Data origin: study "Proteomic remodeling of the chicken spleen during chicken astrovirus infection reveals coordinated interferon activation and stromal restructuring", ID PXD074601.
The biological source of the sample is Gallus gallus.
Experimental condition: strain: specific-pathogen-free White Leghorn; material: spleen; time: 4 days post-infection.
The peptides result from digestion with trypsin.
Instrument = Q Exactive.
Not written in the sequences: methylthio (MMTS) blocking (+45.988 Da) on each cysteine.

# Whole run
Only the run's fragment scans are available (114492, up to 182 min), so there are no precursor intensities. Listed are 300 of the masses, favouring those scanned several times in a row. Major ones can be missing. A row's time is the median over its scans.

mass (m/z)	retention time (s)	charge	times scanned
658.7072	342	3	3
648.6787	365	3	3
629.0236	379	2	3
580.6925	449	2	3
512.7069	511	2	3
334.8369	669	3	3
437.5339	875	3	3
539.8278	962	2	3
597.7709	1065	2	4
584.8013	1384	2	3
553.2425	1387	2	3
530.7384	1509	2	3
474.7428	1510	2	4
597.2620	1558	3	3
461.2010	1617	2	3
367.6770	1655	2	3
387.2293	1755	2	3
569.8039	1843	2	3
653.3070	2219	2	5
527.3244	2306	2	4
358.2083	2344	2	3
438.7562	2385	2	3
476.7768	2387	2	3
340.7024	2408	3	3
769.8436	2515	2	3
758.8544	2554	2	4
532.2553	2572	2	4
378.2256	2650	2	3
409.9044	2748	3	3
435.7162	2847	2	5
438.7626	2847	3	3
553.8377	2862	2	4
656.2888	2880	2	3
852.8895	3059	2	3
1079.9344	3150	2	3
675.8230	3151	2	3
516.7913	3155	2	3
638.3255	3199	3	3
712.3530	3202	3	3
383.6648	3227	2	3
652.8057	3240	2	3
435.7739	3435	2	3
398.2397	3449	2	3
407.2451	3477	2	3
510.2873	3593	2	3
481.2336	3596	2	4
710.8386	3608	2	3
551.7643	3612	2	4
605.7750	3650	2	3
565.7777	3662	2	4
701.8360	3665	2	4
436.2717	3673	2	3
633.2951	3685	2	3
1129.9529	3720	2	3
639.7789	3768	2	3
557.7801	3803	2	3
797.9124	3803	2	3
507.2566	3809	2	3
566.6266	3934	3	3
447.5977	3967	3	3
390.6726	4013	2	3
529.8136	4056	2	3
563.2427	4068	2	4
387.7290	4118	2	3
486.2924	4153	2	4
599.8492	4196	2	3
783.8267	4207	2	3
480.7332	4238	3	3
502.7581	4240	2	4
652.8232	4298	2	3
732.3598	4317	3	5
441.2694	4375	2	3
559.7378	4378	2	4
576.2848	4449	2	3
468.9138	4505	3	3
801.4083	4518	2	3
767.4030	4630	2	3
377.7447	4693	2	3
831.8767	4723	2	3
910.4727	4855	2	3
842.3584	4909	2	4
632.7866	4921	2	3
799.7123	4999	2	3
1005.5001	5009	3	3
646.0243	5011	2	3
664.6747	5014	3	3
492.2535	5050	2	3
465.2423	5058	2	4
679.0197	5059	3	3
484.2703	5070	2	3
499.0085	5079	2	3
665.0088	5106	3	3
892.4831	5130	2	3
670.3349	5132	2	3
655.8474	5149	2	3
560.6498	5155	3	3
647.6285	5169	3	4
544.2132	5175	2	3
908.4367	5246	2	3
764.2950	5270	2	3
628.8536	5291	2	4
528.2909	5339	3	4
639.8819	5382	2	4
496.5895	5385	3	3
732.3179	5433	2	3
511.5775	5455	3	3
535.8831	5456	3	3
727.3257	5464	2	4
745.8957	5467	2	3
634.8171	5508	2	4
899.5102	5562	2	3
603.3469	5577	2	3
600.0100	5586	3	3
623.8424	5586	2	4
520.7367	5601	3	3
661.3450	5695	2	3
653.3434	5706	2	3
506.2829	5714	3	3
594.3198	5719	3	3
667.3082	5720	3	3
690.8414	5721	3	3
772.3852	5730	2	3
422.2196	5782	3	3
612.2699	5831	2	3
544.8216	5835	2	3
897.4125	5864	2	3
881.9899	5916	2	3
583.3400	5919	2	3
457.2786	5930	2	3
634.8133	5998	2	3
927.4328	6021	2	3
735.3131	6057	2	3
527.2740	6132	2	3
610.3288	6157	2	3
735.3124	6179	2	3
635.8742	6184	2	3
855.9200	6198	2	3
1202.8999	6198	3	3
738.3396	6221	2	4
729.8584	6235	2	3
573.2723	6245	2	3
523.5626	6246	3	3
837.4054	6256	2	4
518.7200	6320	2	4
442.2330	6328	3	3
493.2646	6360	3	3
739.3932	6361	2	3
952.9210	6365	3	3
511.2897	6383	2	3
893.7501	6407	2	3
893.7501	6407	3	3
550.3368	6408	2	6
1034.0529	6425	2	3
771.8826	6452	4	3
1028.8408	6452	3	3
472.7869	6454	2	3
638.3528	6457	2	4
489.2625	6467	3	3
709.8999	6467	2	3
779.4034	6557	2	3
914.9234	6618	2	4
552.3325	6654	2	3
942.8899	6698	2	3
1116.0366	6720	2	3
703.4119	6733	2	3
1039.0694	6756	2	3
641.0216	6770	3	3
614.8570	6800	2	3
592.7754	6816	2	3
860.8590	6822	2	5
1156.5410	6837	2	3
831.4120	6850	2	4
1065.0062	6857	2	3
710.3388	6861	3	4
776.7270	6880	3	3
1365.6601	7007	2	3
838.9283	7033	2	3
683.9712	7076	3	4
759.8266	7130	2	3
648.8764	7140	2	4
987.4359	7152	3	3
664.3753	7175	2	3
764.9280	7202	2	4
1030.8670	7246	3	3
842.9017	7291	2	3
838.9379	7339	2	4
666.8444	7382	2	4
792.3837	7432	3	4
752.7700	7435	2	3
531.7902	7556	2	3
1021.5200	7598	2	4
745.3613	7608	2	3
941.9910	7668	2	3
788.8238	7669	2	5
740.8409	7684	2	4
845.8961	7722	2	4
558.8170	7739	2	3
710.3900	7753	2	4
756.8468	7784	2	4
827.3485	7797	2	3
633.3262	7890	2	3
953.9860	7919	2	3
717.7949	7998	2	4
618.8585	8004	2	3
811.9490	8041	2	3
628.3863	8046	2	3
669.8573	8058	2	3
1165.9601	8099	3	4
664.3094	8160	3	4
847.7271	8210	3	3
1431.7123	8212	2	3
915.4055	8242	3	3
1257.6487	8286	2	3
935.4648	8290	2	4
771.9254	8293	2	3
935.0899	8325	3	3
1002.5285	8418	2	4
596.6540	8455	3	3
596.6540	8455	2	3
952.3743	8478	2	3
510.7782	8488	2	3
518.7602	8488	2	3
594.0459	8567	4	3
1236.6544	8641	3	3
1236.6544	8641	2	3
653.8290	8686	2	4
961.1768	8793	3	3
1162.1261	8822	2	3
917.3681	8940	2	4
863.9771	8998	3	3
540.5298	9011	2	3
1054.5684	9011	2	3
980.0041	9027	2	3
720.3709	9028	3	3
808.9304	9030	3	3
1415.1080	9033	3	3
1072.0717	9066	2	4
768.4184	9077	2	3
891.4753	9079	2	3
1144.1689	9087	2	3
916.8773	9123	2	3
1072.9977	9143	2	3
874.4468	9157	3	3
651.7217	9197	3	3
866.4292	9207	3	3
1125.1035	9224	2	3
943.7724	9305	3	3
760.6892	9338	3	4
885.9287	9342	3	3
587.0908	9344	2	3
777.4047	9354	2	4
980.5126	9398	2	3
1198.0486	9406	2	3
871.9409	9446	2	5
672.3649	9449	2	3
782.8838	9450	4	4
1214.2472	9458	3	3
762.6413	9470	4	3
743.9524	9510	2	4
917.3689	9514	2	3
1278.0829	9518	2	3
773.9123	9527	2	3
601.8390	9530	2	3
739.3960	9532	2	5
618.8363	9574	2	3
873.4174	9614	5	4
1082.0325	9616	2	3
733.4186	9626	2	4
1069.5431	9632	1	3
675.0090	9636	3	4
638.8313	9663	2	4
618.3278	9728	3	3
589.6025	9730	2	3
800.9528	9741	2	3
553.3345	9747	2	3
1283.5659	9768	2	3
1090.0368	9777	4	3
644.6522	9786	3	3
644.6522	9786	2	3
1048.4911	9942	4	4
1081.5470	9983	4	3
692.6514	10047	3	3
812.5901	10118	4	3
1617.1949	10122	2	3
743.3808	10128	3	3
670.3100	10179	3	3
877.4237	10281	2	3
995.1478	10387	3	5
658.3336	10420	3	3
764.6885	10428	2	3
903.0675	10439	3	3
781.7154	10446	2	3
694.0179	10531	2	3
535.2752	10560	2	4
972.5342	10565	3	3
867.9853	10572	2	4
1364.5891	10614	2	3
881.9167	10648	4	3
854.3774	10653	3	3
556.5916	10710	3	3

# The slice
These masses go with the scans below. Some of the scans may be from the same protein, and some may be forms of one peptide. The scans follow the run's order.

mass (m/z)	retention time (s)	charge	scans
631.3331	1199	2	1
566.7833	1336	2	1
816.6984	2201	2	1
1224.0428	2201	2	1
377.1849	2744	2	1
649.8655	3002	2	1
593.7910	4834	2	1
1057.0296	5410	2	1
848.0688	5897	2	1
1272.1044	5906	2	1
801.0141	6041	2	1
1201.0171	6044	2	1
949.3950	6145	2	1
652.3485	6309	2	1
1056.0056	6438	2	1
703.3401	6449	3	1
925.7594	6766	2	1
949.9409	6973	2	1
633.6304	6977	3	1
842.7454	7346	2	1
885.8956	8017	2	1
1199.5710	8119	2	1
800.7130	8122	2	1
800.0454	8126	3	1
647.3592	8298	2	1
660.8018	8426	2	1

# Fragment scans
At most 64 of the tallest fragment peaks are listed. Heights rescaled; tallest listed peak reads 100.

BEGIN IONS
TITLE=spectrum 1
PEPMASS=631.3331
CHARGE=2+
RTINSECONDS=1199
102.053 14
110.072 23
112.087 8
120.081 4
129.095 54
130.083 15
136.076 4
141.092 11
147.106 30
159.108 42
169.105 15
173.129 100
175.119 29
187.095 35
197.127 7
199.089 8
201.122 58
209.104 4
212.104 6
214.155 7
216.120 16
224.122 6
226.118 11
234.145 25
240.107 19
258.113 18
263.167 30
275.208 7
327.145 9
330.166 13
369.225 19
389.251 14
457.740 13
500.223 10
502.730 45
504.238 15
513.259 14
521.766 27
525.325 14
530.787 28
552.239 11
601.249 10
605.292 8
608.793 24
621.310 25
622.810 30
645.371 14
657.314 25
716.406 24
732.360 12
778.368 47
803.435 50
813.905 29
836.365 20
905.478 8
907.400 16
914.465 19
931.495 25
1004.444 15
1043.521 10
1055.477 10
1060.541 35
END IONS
Leading candidate: SLEQSANAANKK as its M+1 isotope (confident)
Fragment ions: 173.129 [a2], 201.122 [b2], 275.208 [y2], 330.166 [b3], 389.251 [y3], 457.740 [y9-17^2+], 521.766 [y10-18^2+], 645.371 [y6], 716.406 [y7], 803.435 [y8], 914.465 [y9-17], 931.495 [y9], 1043.521 [y10-17], 1060.541 [y10]

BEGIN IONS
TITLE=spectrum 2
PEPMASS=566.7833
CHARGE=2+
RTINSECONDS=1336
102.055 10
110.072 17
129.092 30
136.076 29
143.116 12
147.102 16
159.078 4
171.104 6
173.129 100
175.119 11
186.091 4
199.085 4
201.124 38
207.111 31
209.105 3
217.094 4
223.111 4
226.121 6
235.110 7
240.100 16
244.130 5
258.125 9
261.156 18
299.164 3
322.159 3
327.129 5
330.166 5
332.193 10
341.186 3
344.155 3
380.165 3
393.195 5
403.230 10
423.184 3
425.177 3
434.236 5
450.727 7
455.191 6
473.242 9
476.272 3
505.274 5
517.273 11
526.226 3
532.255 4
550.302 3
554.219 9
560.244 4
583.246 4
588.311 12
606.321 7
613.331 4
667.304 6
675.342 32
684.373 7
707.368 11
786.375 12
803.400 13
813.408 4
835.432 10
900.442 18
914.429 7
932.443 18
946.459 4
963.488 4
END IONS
Leading candidate: SLEQSANAANK (confident)
Fragment ions: 102.055 [Imm-E], 159.078 [internal SA], 173.129 [a2], 201.124 [b2], 244.130 [y2-17], 261.156 [y2], 330.166 [b3], 332.193 [y3], 344.155 [internal SANA], 393.195 [y8-18^2+], 403.230 [y4], 517.273 [y5], 588.311 [y6], 675.342 [y7], 786.375 [y8-17], 803.400 [y8], 914.429 [y9-18], 932.443 [y9]

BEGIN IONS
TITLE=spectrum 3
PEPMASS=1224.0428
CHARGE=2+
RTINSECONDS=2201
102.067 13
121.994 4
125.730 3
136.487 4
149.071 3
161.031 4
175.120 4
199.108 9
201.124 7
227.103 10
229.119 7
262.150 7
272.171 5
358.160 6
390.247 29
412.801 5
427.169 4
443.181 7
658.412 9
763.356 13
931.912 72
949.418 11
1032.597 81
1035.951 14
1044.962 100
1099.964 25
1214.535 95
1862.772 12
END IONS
Leading candidate: EVEPEPTEDKDVEADEEDSRK as its M+1 isotope (fairly confident)
Fragment ions: 199.108 [internal PT], 201.124 [a2], 227.103 [internal EP], 229.119 [b2], 358.160 [b3], 390.247 [y3], 763.356 [y6], 931.912 [y16^2+], 949.418 [y8], 1035.951 [y18-18^2+], 1044.962 [y18^2+], 1214.535 [parent-18^2+]

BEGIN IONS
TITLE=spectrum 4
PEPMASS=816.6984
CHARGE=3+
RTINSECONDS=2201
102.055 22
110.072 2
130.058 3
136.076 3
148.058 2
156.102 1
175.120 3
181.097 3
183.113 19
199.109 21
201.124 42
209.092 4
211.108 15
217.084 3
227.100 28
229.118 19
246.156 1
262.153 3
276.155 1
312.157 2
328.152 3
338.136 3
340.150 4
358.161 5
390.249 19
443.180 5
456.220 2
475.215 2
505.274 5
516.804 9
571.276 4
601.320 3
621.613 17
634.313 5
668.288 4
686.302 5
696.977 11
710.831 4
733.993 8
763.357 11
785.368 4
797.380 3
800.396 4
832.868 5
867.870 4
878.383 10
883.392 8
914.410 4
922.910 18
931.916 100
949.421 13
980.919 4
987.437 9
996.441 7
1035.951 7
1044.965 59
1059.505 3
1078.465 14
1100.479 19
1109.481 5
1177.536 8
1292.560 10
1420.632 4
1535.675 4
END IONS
Leading candidate: EVEPEPTEDKDVEADEEDSRK as its M+2 isotope (confident)
Fragment ions: 102.055 [a1], 181.097 [internal PT-18], 199.109 [internal PT], 201.124 [a2], 211.108 [b2-18], 229.118 [b2], 328.152 [internal EPT], 340.150 [b3-18], 358.161 [b3], 390.249 [y3], 443.180 [internal PTED], 475.215 [y8^2+], 505.274 [y4], 571.276 [internal PTEDK], 634.313 [y5], 686.302 [internal PTEDKD], 696.977 [y18^3+], 710.831 [y12^2+], 763.357 [y6], 832.868 [y14^2+], 878.383 [y7], 883.392 [y15^2+], 922.910 [y16-18^2+], 931.916 [y16^2+], 949.421 [y8], 987.437 [y17-18^2+], 996.441 [y17^2+], 1035.951 [y18-18^2+], 1044.965 [y18^2+], 1078.465 [y9], 1100.479 [y19-18^2+], 1109.481 [y19^2+], 1177.536 [y10], 1292.560 [y11], 1535.675 [y13]

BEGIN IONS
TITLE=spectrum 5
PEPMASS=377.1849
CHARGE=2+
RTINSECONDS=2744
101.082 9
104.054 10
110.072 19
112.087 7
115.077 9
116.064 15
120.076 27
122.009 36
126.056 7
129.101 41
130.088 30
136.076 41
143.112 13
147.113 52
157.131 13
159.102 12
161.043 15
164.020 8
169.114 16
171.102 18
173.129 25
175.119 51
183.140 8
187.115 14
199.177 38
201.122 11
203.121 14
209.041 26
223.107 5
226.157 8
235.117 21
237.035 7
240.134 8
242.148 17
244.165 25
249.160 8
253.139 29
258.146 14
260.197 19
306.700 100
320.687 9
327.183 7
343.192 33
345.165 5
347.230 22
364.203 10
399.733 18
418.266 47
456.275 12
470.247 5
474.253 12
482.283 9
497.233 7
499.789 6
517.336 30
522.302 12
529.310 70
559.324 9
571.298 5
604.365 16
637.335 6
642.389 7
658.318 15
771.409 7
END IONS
Leading candidate: CSVASIK (confident)
Fragment ions: 122.009 [a1], 129.101 [y1-18], 130.088 [y1-17], 147.113 [y1], 201.122 [y4-17^2+], 209.041 [a2], 237.035 [b2], 240.134 [internal SVA-18], 258.146 [internal SVA], 260.197 [y2], 347.230 [y3], 418.266 [y4], 517.336 [y5], 604.365 [y6]

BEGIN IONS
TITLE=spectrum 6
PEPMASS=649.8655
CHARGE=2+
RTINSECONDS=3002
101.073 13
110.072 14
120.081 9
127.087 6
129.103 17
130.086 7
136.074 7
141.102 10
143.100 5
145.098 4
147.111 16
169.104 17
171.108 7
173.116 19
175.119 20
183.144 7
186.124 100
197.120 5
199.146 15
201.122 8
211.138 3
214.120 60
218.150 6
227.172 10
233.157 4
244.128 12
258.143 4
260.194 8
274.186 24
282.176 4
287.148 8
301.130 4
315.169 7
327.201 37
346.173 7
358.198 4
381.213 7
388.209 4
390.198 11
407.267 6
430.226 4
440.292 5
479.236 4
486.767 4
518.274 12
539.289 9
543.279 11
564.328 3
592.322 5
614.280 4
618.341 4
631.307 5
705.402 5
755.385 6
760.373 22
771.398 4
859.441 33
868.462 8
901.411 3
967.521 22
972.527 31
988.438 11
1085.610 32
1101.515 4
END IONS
Leading candidate: NVLLVNQHYAK (confident)
Fragment ions: 110.072 [Imm-H], 129.103 [y1-18], 130.086 [y1-17], 136.074 [Imm-Y], 147.111 [y1], 186.124 [a2], 201.122 [y2-17], 214.120 [b2], 218.150 [y2], 301.130 [internal HY], 327.201 [b3], 381.213 [y3], 430.226 [y7^2+], 440.292 [b4], 479.236 [internal VNQH], 486.767 [y8^2+], 518.274 [y4], 760.373 [y6], 859.441 [y7], 972.527 [y8], 1085.610 [y9]

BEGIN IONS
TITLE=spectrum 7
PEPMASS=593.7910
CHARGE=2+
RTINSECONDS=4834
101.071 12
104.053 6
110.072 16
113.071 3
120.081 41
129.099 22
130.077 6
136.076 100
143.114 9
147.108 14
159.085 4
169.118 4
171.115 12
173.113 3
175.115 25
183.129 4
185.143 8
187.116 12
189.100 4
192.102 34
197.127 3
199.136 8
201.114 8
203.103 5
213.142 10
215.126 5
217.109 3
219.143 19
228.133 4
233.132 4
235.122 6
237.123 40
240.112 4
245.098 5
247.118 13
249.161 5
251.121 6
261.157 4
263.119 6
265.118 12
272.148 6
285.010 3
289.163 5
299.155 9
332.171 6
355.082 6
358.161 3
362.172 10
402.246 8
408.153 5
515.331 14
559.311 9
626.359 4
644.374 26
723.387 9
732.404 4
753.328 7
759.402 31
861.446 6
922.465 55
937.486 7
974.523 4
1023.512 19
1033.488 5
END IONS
Leading candidate: YTYDELLNR (confident)
Fragment ions: 136.076 [Imm-Y], 228.133 [internal LN], 237.123 [a2], 265.118 [b2], 289.163 [y2], 358.161 [internal DEL], 402.246 [y3], 515.331 [y4], 626.359 [y5-18], 644.374 [y5], 759.402 [y6], 922.465 [y7], 1023.512 [y8]

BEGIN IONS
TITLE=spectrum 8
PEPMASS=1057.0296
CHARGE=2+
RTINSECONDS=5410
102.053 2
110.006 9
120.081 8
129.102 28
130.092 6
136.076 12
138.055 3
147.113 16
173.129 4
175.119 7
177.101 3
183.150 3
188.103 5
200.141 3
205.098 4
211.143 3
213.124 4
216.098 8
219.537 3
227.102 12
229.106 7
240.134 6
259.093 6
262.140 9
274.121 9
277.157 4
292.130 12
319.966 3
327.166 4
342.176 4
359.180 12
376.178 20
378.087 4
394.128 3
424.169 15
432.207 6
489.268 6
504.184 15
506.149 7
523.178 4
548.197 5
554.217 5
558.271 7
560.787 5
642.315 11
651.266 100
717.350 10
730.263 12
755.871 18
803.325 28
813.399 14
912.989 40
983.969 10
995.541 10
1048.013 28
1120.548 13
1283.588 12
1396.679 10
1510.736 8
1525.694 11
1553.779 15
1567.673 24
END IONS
Leading candidate: (+42.01)-MDIRPNHTIYINNINDK (confident)
Fragment ions: 129.102 [y1-18], 136.076 [Imm-Y], 147.113 [y1], 262.140 [y2], 342.176 [internal INN], 376.178 [y3], 489.268 [y4], 558.271 [b4], 560.787 [b9^2+], 642.315 [b10^2+], 717.350 [y6], 755.871 [b12^2+], 813.399 [y7-17], 912.989 [y15^2+], 983.969 [b16^2+], 1048.013 [parent-18^2+], 1120.548 [b9], 1396.679 [b11], 1510.736 [b12]

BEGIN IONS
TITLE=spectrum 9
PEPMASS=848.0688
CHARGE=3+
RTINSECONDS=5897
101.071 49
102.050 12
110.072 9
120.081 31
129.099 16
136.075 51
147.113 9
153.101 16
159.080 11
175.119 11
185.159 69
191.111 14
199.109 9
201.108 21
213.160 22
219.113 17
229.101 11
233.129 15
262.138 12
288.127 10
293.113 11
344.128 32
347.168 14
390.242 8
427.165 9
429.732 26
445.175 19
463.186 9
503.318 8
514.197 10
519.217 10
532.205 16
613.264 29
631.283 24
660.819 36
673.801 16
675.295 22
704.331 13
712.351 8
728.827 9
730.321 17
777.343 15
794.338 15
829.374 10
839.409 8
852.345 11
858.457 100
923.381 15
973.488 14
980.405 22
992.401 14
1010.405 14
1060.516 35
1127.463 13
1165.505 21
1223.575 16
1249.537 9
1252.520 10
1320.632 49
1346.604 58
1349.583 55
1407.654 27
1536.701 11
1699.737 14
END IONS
Leading candidate: VLPMDTSVYESPYSDPEELKDK (confident)
Fragment ions: 136.075 [Imm-Y], 147.113 [y1], 213.160 [b2], 262.138 [y2], 344.128 [internal PMD], 390.242 [y3], 429.732 [y7^2+], 445.175 [internal PMDT], 503.318 [y4], 532.205 [internal PMDTS], 660.819 [y11^2+], 704.331 [y12^2+], 712.351 [internal PEELKD], 858.457 [y7], 973.488 [y8], 1060.516 [y9], 1165.505 [y20^2+], 1223.575 [y10], 1320.632 [y11], 1407.654 [y12], 1536.701 [y13], 1699.737 [y14]

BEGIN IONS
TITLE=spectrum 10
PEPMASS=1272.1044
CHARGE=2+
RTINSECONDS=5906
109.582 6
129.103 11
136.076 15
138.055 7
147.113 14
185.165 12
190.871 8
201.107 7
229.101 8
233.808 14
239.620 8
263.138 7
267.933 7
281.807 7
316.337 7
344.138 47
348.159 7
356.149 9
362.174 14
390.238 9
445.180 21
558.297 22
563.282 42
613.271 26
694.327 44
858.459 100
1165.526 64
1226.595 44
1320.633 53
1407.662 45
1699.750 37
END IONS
Leading candidate: VLPMDTSVYESPYSDPEELKDK as its M+1 isotope (fairly confident)
Fragment ions: 129.103 [y1-18], 136.076 [Imm-Y], 147.113 [y1], 185.165 [a2], 201.107 [internal PM-28], 229.101 [internal PM], 263.138 [internal VY], 356.149 [internal PEE], 390.238 [y3], 858.459 [y7], 1165.526 [y20^2+], 1320.633 [y11], 1407.662 [y12]

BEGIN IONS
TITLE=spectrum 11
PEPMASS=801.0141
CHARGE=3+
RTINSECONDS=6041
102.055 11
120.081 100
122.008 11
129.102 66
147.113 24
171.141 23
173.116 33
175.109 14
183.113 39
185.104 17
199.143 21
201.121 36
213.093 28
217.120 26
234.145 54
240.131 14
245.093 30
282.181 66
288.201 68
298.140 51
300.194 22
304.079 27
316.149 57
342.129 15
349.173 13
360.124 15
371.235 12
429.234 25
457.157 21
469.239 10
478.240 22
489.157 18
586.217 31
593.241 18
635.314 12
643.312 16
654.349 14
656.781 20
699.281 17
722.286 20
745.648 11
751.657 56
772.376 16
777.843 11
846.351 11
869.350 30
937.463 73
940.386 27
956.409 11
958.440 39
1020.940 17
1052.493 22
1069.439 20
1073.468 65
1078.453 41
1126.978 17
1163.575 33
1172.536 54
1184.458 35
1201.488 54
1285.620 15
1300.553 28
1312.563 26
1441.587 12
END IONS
Leading candidate: FPDEDEILEKDEAFEDEDSK as its M+1 isotope (confident)
Fragment ions: 102.055 [Imm-E], 120.081 [Imm-F], 129.102 [y1-18], 147.113 [y1], 217.120 [y2-17], 234.145 [y2], 342.129 [internal PDE], 349.173 [y3], 457.157 [internal PDED], 586.217 [b5-18], 593.241 [y5], 656.781 [y11^2+], 699.281 [internal PDEDEI], 722.286 [y6], 751.657 [y19^3+], 777.843 [y13^2+], 846.351 [b7], 869.350 [y7], 940.386 [y8], 956.409 [y16^2+], 1020.940 [y17^2+], 1069.439 [y9], 1078.453 [y18^2+], 1126.978 [y19^2+], 1184.458 [y10], 1312.563 [y11], 1441.587 [y12]

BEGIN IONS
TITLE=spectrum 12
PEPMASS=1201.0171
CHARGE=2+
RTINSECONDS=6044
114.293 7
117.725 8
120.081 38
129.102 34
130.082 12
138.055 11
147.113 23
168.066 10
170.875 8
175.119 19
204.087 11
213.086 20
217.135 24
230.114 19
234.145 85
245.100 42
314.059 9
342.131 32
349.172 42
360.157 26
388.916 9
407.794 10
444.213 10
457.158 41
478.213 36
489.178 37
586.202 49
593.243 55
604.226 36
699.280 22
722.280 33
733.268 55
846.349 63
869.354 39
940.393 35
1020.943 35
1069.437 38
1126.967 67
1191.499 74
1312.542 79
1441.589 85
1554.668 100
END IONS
Leading candidate: FPDEDEILEKDEAFEDEDSK as its M+1 isotope (confident)
Fragment ions: 120.081 [Imm-F], 129.102 [y1-18], 147.113 [y1], 213.086 [internal PD], 217.135 [a2], 234.145 [y2], 342.131 [internal PDE], 349.172 [y3], 360.157 [b3], 457.158 [internal PDED], 478.213 [y4], 586.202 [internal PDEDE], 593.243 [y5], 604.226 [b5], 699.280 [internal PDEDEI], 722.280 [y6], 733.268 [b6], 846.349 [b7], 869.354 [y7], 940.393 [y8], 1020.943 [y17^2+], 1069.437 [y9], 1126.967 [y19^2+], 1191.499 [parent-18^2+], 1312.542 [y11], 1441.589 [y12], 1554.668 [y13]

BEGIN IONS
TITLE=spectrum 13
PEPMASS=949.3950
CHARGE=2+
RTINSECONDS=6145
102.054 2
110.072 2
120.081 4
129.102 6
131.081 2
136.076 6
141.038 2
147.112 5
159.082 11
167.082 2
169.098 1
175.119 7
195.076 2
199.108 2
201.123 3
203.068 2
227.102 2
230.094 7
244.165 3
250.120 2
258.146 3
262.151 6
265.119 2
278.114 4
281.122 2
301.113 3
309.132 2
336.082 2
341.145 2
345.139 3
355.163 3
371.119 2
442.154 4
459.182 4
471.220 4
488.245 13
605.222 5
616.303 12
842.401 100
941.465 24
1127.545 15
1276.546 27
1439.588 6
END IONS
Leading candidate: SAADNYCWVPEQPESR (confident)
Fragment ions: 102.054 [Imm-E], 131.081 [a2], 136.076 [Imm-Y], 175.119 [y1], 199.108 [internal PE-28], 227.102 [internal PE], 250.120 [internal NY-28], 262.151 [y2], 278.114 [internal NY], 301.113 [internal ADN], 336.082 [internal CW], 345.139 [b4], 355.163 [internal PEQ], 442.154 [b5-17], 459.182 [b5], 471.220 [y4-17], 488.245 [y4], 605.222 [b6-17], 616.303 [y5], 842.401 [y7], 941.465 [y8], 1127.545 [y9], 1276.546 [y10]

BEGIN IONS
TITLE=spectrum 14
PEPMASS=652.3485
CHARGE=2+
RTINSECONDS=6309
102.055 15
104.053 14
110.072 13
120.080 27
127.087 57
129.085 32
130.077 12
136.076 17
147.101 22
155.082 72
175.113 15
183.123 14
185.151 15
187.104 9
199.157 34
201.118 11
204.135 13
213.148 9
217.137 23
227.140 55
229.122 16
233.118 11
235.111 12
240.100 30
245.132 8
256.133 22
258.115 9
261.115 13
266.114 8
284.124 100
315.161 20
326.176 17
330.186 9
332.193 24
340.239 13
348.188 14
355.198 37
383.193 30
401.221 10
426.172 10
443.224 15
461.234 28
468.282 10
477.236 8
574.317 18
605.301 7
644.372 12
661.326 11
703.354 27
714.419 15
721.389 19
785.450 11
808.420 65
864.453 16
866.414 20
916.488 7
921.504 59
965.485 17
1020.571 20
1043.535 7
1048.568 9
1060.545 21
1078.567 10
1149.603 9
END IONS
Leading candidate: GPEVISFIEQGK (confident)
Fragment ions: 102.055 [Imm-E], 120.080 [Imm-F], 127.087 [a2], 155.082 [b2], 204.135 [y2], 266.114 [b3-18], 284.124 [b3], 332.193 [y3], 355.198 [a4], 383.193 [b4], 443.224 [y4-18], 461.234 [y4], 477.236 [internal SFIE], 574.317 [y5], 721.389 [y6], 808.420 [y7], 921.504 [y8], 1020.571 [y9]

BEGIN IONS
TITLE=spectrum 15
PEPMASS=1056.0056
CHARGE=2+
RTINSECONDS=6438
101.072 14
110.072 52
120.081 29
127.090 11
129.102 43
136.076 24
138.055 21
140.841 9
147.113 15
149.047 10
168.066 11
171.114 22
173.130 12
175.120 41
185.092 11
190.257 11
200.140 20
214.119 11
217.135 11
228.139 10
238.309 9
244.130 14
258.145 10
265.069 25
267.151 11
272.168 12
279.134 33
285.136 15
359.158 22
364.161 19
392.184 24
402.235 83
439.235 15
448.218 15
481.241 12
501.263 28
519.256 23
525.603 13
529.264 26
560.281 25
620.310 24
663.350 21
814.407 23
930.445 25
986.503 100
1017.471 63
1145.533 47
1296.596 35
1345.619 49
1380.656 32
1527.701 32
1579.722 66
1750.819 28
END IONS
Leading candidate: KDDGISFSLQSGPAWAGSER as its M+3 isotope (fairly confident)
Fragment ions: 101.072 [Imm-Q], 120.081 [Imm-F], 175.120 [y1], 244.130 [b2], 258.145 [internal GIS], 359.158 [b3], 448.218 [y4], 519.256 [y5], 529.264 [b5], 930.445 [y9], 1017.471 [y10], 1145.533 [y11]

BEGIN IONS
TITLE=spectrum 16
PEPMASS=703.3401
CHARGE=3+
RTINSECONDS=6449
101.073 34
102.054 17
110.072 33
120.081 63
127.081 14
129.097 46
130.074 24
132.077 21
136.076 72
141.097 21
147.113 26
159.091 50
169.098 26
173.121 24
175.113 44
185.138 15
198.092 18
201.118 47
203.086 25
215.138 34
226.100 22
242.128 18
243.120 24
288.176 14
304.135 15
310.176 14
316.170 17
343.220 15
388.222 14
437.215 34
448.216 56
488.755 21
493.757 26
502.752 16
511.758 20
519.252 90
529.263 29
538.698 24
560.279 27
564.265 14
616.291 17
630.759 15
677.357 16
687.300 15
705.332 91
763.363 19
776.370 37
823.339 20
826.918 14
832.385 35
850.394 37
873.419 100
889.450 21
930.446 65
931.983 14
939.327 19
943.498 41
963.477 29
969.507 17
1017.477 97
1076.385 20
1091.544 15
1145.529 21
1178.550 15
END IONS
Leading candidate: KDDGISFSLQSGPAWAGSER (confident)
Fragment ions: 102.054 [Imm-E], 120.081 [Imm-F], 159.091 [Imm-W], 169.098 [internal PA], 437.215 [y8^2+], 448.216 [y4], 519.252 [y5], 529.263 [b5], 564.265 [y11-18^2+], 616.291 [b6], 705.332 [y6], 763.363 [b7], 776.370 [y7], 832.385 [b8-18], 850.394 [b8], 873.419 [y8], 930.446 [y9], 963.477 [b9], 1017.477 [y10], 1091.544 [b10], 1145.529 [y11]

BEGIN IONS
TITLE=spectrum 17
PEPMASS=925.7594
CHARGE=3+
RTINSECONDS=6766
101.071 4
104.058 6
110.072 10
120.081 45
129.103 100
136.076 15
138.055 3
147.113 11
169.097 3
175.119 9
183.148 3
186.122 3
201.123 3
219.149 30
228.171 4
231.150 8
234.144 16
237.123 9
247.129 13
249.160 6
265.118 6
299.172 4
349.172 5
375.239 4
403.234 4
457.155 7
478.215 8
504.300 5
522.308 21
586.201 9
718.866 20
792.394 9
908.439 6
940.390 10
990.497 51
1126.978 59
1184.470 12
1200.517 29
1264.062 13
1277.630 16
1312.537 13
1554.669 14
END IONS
Leading candidate: FVKFPDEDEILEKDEAFEDEDSK as its M+1 isotope (fairly confident)
Fragment ions: 120.081 [Imm-F], 129.103 [y1-18], 147.113 [y1], 219.149 [a2], 228.171 [internal VK], 234.144 [y2], 349.172 [y3], 375.239 [b3], 457.155 [internal PDED], 478.215 [y4], 504.300 [b4-18], 522.308 [b4], 586.201 [internal PDEDE], 940.390 [y8], 1126.978 [y19^2+], 1184.470 [y10], 1200.517 [y20^2+], 1554.669 [y13]

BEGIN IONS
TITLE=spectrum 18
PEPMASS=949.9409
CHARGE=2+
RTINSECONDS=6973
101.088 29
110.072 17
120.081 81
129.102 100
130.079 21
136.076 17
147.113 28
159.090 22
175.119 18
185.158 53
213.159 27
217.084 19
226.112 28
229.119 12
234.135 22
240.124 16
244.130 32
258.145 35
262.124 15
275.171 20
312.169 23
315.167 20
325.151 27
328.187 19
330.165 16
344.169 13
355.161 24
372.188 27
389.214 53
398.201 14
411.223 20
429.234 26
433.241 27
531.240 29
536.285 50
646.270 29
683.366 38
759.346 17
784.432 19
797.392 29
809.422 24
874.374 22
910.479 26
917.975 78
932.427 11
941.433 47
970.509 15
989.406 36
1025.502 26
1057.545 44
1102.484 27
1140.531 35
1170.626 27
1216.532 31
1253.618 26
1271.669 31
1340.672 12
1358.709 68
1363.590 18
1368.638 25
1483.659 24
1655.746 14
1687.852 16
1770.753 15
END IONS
Leading candidate: KDATDDLDDLNFFNQK (confident)
Fragment ions: 120.081 [Imm-F], 129.102 [y1-18], 147.113 [y1], 217.084 [internal TD], 229.119 [internal DL], 244.130 [b2], 258.145 [y2-17], 275.171 [y2], 315.167 [b3], 372.188 [y3-17], 389.214 [y3], 398.201 [b4-18], 531.240 [b5], 536.285 [y4], 646.270 [b6], 759.346 [b7], 797.392 [y6], 874.374 [b8], 910.479 [y7], 941.433 [parent-17^2+], 989.406 [b9], 1025.502 [y8], 1102.484 [b10], 1140.531 [y9], 1216.532 [b11], 1253.618 [y10], 1363.590 [b12], 1368.638 [y11], 1483.659 [y12], 1655.746 [y14], 1770.753 [y15]

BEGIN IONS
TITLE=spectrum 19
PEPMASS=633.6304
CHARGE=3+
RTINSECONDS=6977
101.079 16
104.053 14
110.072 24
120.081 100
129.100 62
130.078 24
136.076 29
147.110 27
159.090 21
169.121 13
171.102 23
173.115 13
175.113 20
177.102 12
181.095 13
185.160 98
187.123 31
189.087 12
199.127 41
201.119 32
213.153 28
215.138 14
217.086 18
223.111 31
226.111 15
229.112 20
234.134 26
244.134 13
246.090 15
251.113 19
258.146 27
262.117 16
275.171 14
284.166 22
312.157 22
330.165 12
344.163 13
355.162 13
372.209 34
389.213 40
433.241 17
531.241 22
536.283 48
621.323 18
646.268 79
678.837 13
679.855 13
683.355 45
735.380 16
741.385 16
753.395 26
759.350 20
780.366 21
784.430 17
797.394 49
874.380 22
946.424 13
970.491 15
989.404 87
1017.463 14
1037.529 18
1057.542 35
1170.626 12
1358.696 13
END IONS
Same neutral mass as scan 18, in a different charge state and at about the same time. Recurring here: that scan's b6, b7, b8, b9, y2, y3, y4 and y6.
Leading candidate: KDATDDLDDLNFFNQK (confident)
Fragment ions: 120.081 [Imm-F], 258.146 [y2-17], 275.171 [y2], 389.213 [y3], 531.241 [b5], 536.283 [y4], 646.268 [b6], 683.355 [y5], 759.350 [b7], 780.366 [y6-17], 797.394 [y6], 874.380 [b8], 989.404 [b9]

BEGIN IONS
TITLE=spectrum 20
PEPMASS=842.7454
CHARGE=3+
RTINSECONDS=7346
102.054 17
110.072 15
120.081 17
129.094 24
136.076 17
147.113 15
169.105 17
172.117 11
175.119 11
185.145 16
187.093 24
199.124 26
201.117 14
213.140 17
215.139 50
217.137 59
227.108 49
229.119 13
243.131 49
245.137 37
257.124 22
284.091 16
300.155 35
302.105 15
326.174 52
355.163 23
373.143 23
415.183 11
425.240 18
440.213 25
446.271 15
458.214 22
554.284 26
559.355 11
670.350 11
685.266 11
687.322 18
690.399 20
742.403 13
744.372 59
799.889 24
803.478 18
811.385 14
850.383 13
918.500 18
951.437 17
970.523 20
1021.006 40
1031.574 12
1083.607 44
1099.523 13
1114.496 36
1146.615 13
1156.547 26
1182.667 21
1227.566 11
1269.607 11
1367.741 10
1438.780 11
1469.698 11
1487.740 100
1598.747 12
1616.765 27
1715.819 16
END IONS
Leading candidate: IEGDAPEVVEPEDDLDIMLGNKK (confident)
Fragment ions: 102.054 [Imm-E], 147.113 [y1], 215.139 [a2], 243.131 [b2], 300.155 [b3], 415.183 [b4], 425.240 [internal PEVV], 446.271 [y4], 554.284 [internal PEVVE], 559.355 [y5], 685.266 [internal PEDDLD], 687.322 [y12-17^2+], 690.399 [y6], 744.372 [y13^2+], 799.889 [y14-18^2+], 803.478 [y7], 811.385 [b8], 918.500 [y8], 1021.006 [y18^2+], 1031.574 [y9], 1146.615 [y10], 1487.740 [y13], 1598.747 [y14-18], 1616.765 [y14], 1715.819 [y15]

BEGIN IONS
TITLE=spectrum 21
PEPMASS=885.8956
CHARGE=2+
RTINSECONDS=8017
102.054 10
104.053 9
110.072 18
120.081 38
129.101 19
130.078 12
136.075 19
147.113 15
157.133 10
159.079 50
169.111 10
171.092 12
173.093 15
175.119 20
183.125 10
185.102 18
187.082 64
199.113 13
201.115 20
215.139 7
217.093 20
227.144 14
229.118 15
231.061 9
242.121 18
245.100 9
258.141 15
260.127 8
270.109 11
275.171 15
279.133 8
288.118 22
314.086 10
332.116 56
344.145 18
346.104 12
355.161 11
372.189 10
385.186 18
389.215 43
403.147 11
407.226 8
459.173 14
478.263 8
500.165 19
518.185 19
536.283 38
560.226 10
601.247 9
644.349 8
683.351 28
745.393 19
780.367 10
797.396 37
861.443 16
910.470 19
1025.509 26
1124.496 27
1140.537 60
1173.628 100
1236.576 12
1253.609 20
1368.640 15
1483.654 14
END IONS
Compared with scan 18, the neutral mass is about 128.09 Da lighter. Recurring here: scan 18's y4, y6, y7, y8, y9, y10, y11 and y12. Moved by the same mass: scan 18's b5 to 403.147 (b4 here).
Leading candidate: DATDDLDDLNFFNQK (confident)
Fragment ions: 120.081 [Imm-F], 129.101 [y1-18], 147.113 [y1], 159.079 [a2], 173.093 [internal AT], 229.118 [internal DL], 231.061 [internal DD], 258.141 [y2-17], 260.127 [a3], 270.109 [b3-18], 275.171 [y2], 288.118 [b3], 344.145 [internal DDL], 372.189 [y3-17], 389.215 [y3], 403.147 [b4], 459.173 [internal DDLD], 500.165 [b5-18], 536.283 [y4], 683.351 [y5], 780.367 [y6-17], 797.396 [y6], 910.470 [y7], 1025.509 [y8], 1140.537 [y9], 1236.576 [y10-17], 1253.609 [y10], 1368.640 [y11], 1483.654 [y12]

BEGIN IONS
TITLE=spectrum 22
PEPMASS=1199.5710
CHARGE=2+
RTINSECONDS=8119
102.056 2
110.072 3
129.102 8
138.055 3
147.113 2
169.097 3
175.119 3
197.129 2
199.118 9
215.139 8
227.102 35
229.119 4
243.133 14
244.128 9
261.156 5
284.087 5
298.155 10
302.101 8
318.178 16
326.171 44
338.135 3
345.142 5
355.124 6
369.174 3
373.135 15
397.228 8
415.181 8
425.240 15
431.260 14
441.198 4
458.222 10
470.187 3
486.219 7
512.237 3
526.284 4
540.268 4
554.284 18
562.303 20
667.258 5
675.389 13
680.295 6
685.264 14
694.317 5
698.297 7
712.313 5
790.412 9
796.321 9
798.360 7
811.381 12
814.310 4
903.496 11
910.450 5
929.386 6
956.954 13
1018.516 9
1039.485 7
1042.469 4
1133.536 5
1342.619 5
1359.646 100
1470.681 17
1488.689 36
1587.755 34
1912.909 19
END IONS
Against scan 20, this peptide measures about 128.09 Da lighter. Shared peaks include that scan's b2, b4, b8 and y1. Shifted by that mass: scan 20's y4 to 318.178 (y3 here), y5 to 431.260 (y4 here), y6 to 562.303 (y5 here), y7 to 675.389 (y6 here), y8 to 790.412 (y7 here).
Leading candidate: IEGDAPEVVEPEDDLDIMLGNK (confident)
Fragment ions: 102.056 [Imm-E], 129.102 [y1-18], 147.113 [y1], 169.097 [internal AP], 215.139 [a2], 227.102 [internal PE], 229.119 [internal EV], 243.133 [b2], 244.128 [y2-17], 261.156 [y2], 318.178 [y3], 326.171 [internal PEV], 373.135 [internal EGDA], 415.181 [b4], 425.240 [internal PEVV], 431.260 [y4], 458.222 [a5], 486.219 [b5], 554.284 [internal PEVVE], 562.303 [y5], 675.389 [y6], 685.264 [internal PEDDLD], 712.313 [b7], 790.412 [y7], 811.381 [b8], 903.496 [y8], 910.450 [b9], 956.954 [y17^2+], 1018.516 [y9], 1039.485 [b10], 1133.536 [y10], 1342.619 [y12-17], 1359.646 [y12], 1470.681 [y13-18], 1488.689 [y13], 1587.755 [y14], 1912.909 [y17]

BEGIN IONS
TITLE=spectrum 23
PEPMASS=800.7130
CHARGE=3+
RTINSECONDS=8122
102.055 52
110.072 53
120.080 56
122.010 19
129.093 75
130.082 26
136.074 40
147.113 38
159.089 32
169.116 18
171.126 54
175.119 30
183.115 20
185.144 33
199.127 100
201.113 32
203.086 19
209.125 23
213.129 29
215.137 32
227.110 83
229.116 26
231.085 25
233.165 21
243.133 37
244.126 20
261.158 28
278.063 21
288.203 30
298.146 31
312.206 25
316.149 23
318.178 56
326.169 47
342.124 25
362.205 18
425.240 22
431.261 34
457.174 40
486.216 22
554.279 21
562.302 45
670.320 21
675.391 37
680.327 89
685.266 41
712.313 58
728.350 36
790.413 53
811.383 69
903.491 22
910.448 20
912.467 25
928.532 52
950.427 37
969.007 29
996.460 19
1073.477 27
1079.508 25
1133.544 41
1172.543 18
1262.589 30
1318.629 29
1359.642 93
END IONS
Leading candidate: IEGDAPEVVEPEDDLDIMLGNK as its M+2 isotope (fairly confident)
Fragment ions: 102.055 [Imm-E], 147.113 [y1], 215.137 [a2], 243.133 [b2], 244.126 [y2-17], 261.158 [y2], 318.178 [y3], 326.169 [internal PEV], 425.240 [internal PEVV], 431.261 [y4], 486.216 [b5], 554.279 [internal PEVVE], 562.302 [y5], 675.391 [y6], 680.327 [y12^2+], 685.266 [internal PEDDLD], 712.313 [b7], 790.413 [y7], 811.383 [b8], 903.491 [y8], 910.448 [b9], 1133.544 [y10], 1262.589 [y11], 1359.642 [y12]

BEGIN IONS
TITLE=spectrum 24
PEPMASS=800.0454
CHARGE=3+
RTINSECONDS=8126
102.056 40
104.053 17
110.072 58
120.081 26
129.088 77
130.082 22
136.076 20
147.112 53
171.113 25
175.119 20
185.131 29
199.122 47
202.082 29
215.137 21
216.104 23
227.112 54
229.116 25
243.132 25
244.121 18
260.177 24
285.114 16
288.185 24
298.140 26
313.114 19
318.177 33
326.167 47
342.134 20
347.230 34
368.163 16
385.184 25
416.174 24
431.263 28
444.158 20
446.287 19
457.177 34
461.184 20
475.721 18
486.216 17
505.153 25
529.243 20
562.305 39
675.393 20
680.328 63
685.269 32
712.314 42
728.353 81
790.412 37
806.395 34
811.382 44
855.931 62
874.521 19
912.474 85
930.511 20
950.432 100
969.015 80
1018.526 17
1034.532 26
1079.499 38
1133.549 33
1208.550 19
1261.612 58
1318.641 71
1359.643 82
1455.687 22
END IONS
Same neutral mass as scan 22, in a different charge state and at about the same time. The peaks in common include that scan's y3, y4, y5, y6, y7, y9, y10 and y12.
Leading candidate: IEGDAPEVVEPEDDLDIMLGNK (confident)
Fragment ions: 102.056 [Imm-E], 104.053 [Imm-M], 147.112 [y1], 215.137 [a2], 243.132 [b2], 298.140 [internal APE], 318.177 [y3], 431.263 [y4], 486.216 [b5], 562.305 [y5], 675.393 [y6], 680.328 [y12^2+], 685.269 [internal PEDDLD], 712.314 [b7], 790.412 [y7], 811.382 [b8], 1018.526 [y9], 1133.549 [y10], 1359.643 [y12]

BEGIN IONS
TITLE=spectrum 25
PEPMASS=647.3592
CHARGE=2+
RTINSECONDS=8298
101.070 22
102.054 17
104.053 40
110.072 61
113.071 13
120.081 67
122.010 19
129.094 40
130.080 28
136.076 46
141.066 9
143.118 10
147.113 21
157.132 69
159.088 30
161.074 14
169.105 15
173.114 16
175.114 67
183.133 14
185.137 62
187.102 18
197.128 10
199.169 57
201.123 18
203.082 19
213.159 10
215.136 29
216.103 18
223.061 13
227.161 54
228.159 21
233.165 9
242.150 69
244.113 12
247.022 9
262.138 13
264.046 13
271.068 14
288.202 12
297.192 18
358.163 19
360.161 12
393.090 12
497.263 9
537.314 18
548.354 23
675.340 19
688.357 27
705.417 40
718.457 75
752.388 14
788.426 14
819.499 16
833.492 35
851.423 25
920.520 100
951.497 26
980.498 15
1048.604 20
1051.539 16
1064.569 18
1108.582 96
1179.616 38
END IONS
Leading candidate: LAGMSDGLFLLR as its M+1 isotope (confident)
Fragment ions: 104.053 [Imm-M], 120.081 [Imm-F], 157.132 [a2], 242.150 [b3], 288.202 [y2], 548.354 [y4], 718.457 [y6], 833.492 [y7], 920.520 [y8], 1108.582 [y10], 1179.616 [y11]

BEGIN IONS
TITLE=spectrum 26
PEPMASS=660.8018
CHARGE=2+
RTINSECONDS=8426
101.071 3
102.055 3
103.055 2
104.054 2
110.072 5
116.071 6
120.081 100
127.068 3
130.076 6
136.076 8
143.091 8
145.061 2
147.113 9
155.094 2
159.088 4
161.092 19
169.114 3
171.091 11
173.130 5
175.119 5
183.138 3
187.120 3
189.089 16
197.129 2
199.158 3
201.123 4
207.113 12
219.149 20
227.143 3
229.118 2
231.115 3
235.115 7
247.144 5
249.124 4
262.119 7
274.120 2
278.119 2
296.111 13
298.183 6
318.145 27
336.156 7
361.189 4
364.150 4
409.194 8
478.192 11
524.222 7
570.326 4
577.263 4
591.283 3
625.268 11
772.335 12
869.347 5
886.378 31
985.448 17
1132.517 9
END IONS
Leading candidate: TSFVNFTDICK (confident)
Fragment ions: 120.081 [Imm-F], 147.113 [y1], 161.092 [a2], 189.089 [b2], 201.123 [internal DI-28], 219.149 [internal FV-28], 229.118 [internal DI], 231.115 [internal FT-18], 247.144 [internal FV], 249.124 [internal FT], 262.119 [internal NF], 296.111 [y2], 318.145 [b3-18], 336.156 [b3], 361.189 [internal FVN], 364.150 [internal FTD], 409.194 [y3], 478.192 [internal NFTD], 524.222 [y4], 625.268 [y5], 772.335 [y6], 869.347 [y7-17], 886.378 [y7], 985.448 [y8], 1132.517 [y9]

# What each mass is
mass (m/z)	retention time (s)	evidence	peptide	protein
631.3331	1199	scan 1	SLEQSANAANKK as its M+1 isotope	SNRPB2
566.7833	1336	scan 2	SLEQSANAANK	SNRPB2
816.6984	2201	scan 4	EVEPEPTEDKDVEADEEDSRK as its M+2 isotope	EIF2B
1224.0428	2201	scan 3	EVEPEPTEDKDVEADEEDSRK as its M+1 isotope	EIF2B
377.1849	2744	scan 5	CSVASIK	EIF2B
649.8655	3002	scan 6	NVLLVNQHYAK	ZAP70
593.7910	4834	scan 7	YTYDELLNR	EIF2B
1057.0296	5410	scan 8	(+42.01)-MDIRPNHTIYINNINDK	SNRPB2
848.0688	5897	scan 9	VLPMDTSVYESPYSDPEELKDK	ZAP70
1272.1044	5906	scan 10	VLPMDTSVYESPYSDPEELKDK as its M+1 isotope	ZAP70
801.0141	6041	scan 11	FPDEDEILEKDEAFEDEDSK as its M+1 isotope	EIF2B
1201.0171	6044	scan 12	FPDEDEILEKDEAFEDEDSK as its M+1 isotope	EIF2B
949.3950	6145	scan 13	SAADNYCWVPEQPESR	CD93
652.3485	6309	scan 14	GPEVISFIEQGK	ZAP70
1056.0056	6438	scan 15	KDDGISFSLQSGPAWAGSER as its M+3 isotope	EIF2B
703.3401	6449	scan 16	KDDGISFSLQSGPAWAGSER	EIF2B
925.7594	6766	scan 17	FVKFPDEDEILEKDEAFEDEDSK as its M+1 isotope	EIF2B
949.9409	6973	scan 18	KDATDDLDDLNFFNQK	EIF2B
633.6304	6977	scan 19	KDATDDLDDLNFFNQK	EIF2B
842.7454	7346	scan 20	IEGDAPEVVEPEDDLDIMLGNKK	EIF2B
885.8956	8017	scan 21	DATDDLDDLNFFNQK	EIF2B
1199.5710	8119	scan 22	IEGDAPEVVEPEDDLDIMLGNK	EIF2B
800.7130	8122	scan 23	IEGDAPEVVEPEDDLDIMLGNK as its M+2 isotope	EIF2B
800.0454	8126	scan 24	IEGDAPEVVEPEDDLDIMLGNK	EIF2B
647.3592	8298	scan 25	LAGMSDGLFLLR as its M+1 isotope	ZAP70
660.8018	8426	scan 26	TSFVNFTDICK	EIF2B

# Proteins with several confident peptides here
- Scans 1, 2 and 8: 3 peptides of Small nuclear ribonucleoprotein polypeptide B2 (SNRPB2, A0A8V0Z968). These scans cover residues 1-17 and 109-120 of its 223 residues.
- Scans 3, 4, 5, 7, 11, 12, 15, 16, 17, 18, 19, 20, 21, 22, 23, 24 and 26: 11 peptides of Eukaryotic translation initiation factor 2 subunit 2 (EIF2B, Q9DEQ6). These scans cover residues 44-80, 104-126, 131-173, 175-183, 218-228 and 310-316 of its 334 residues.
- Scans 6, 9, 10, 14 and 25: 4 peptides of Tyrosine-protein kinase (ZAP70, A0A8V1AEL3). These scans cover residues 26-37, 295-316, 454-464 and 533-544 of its 607 residues.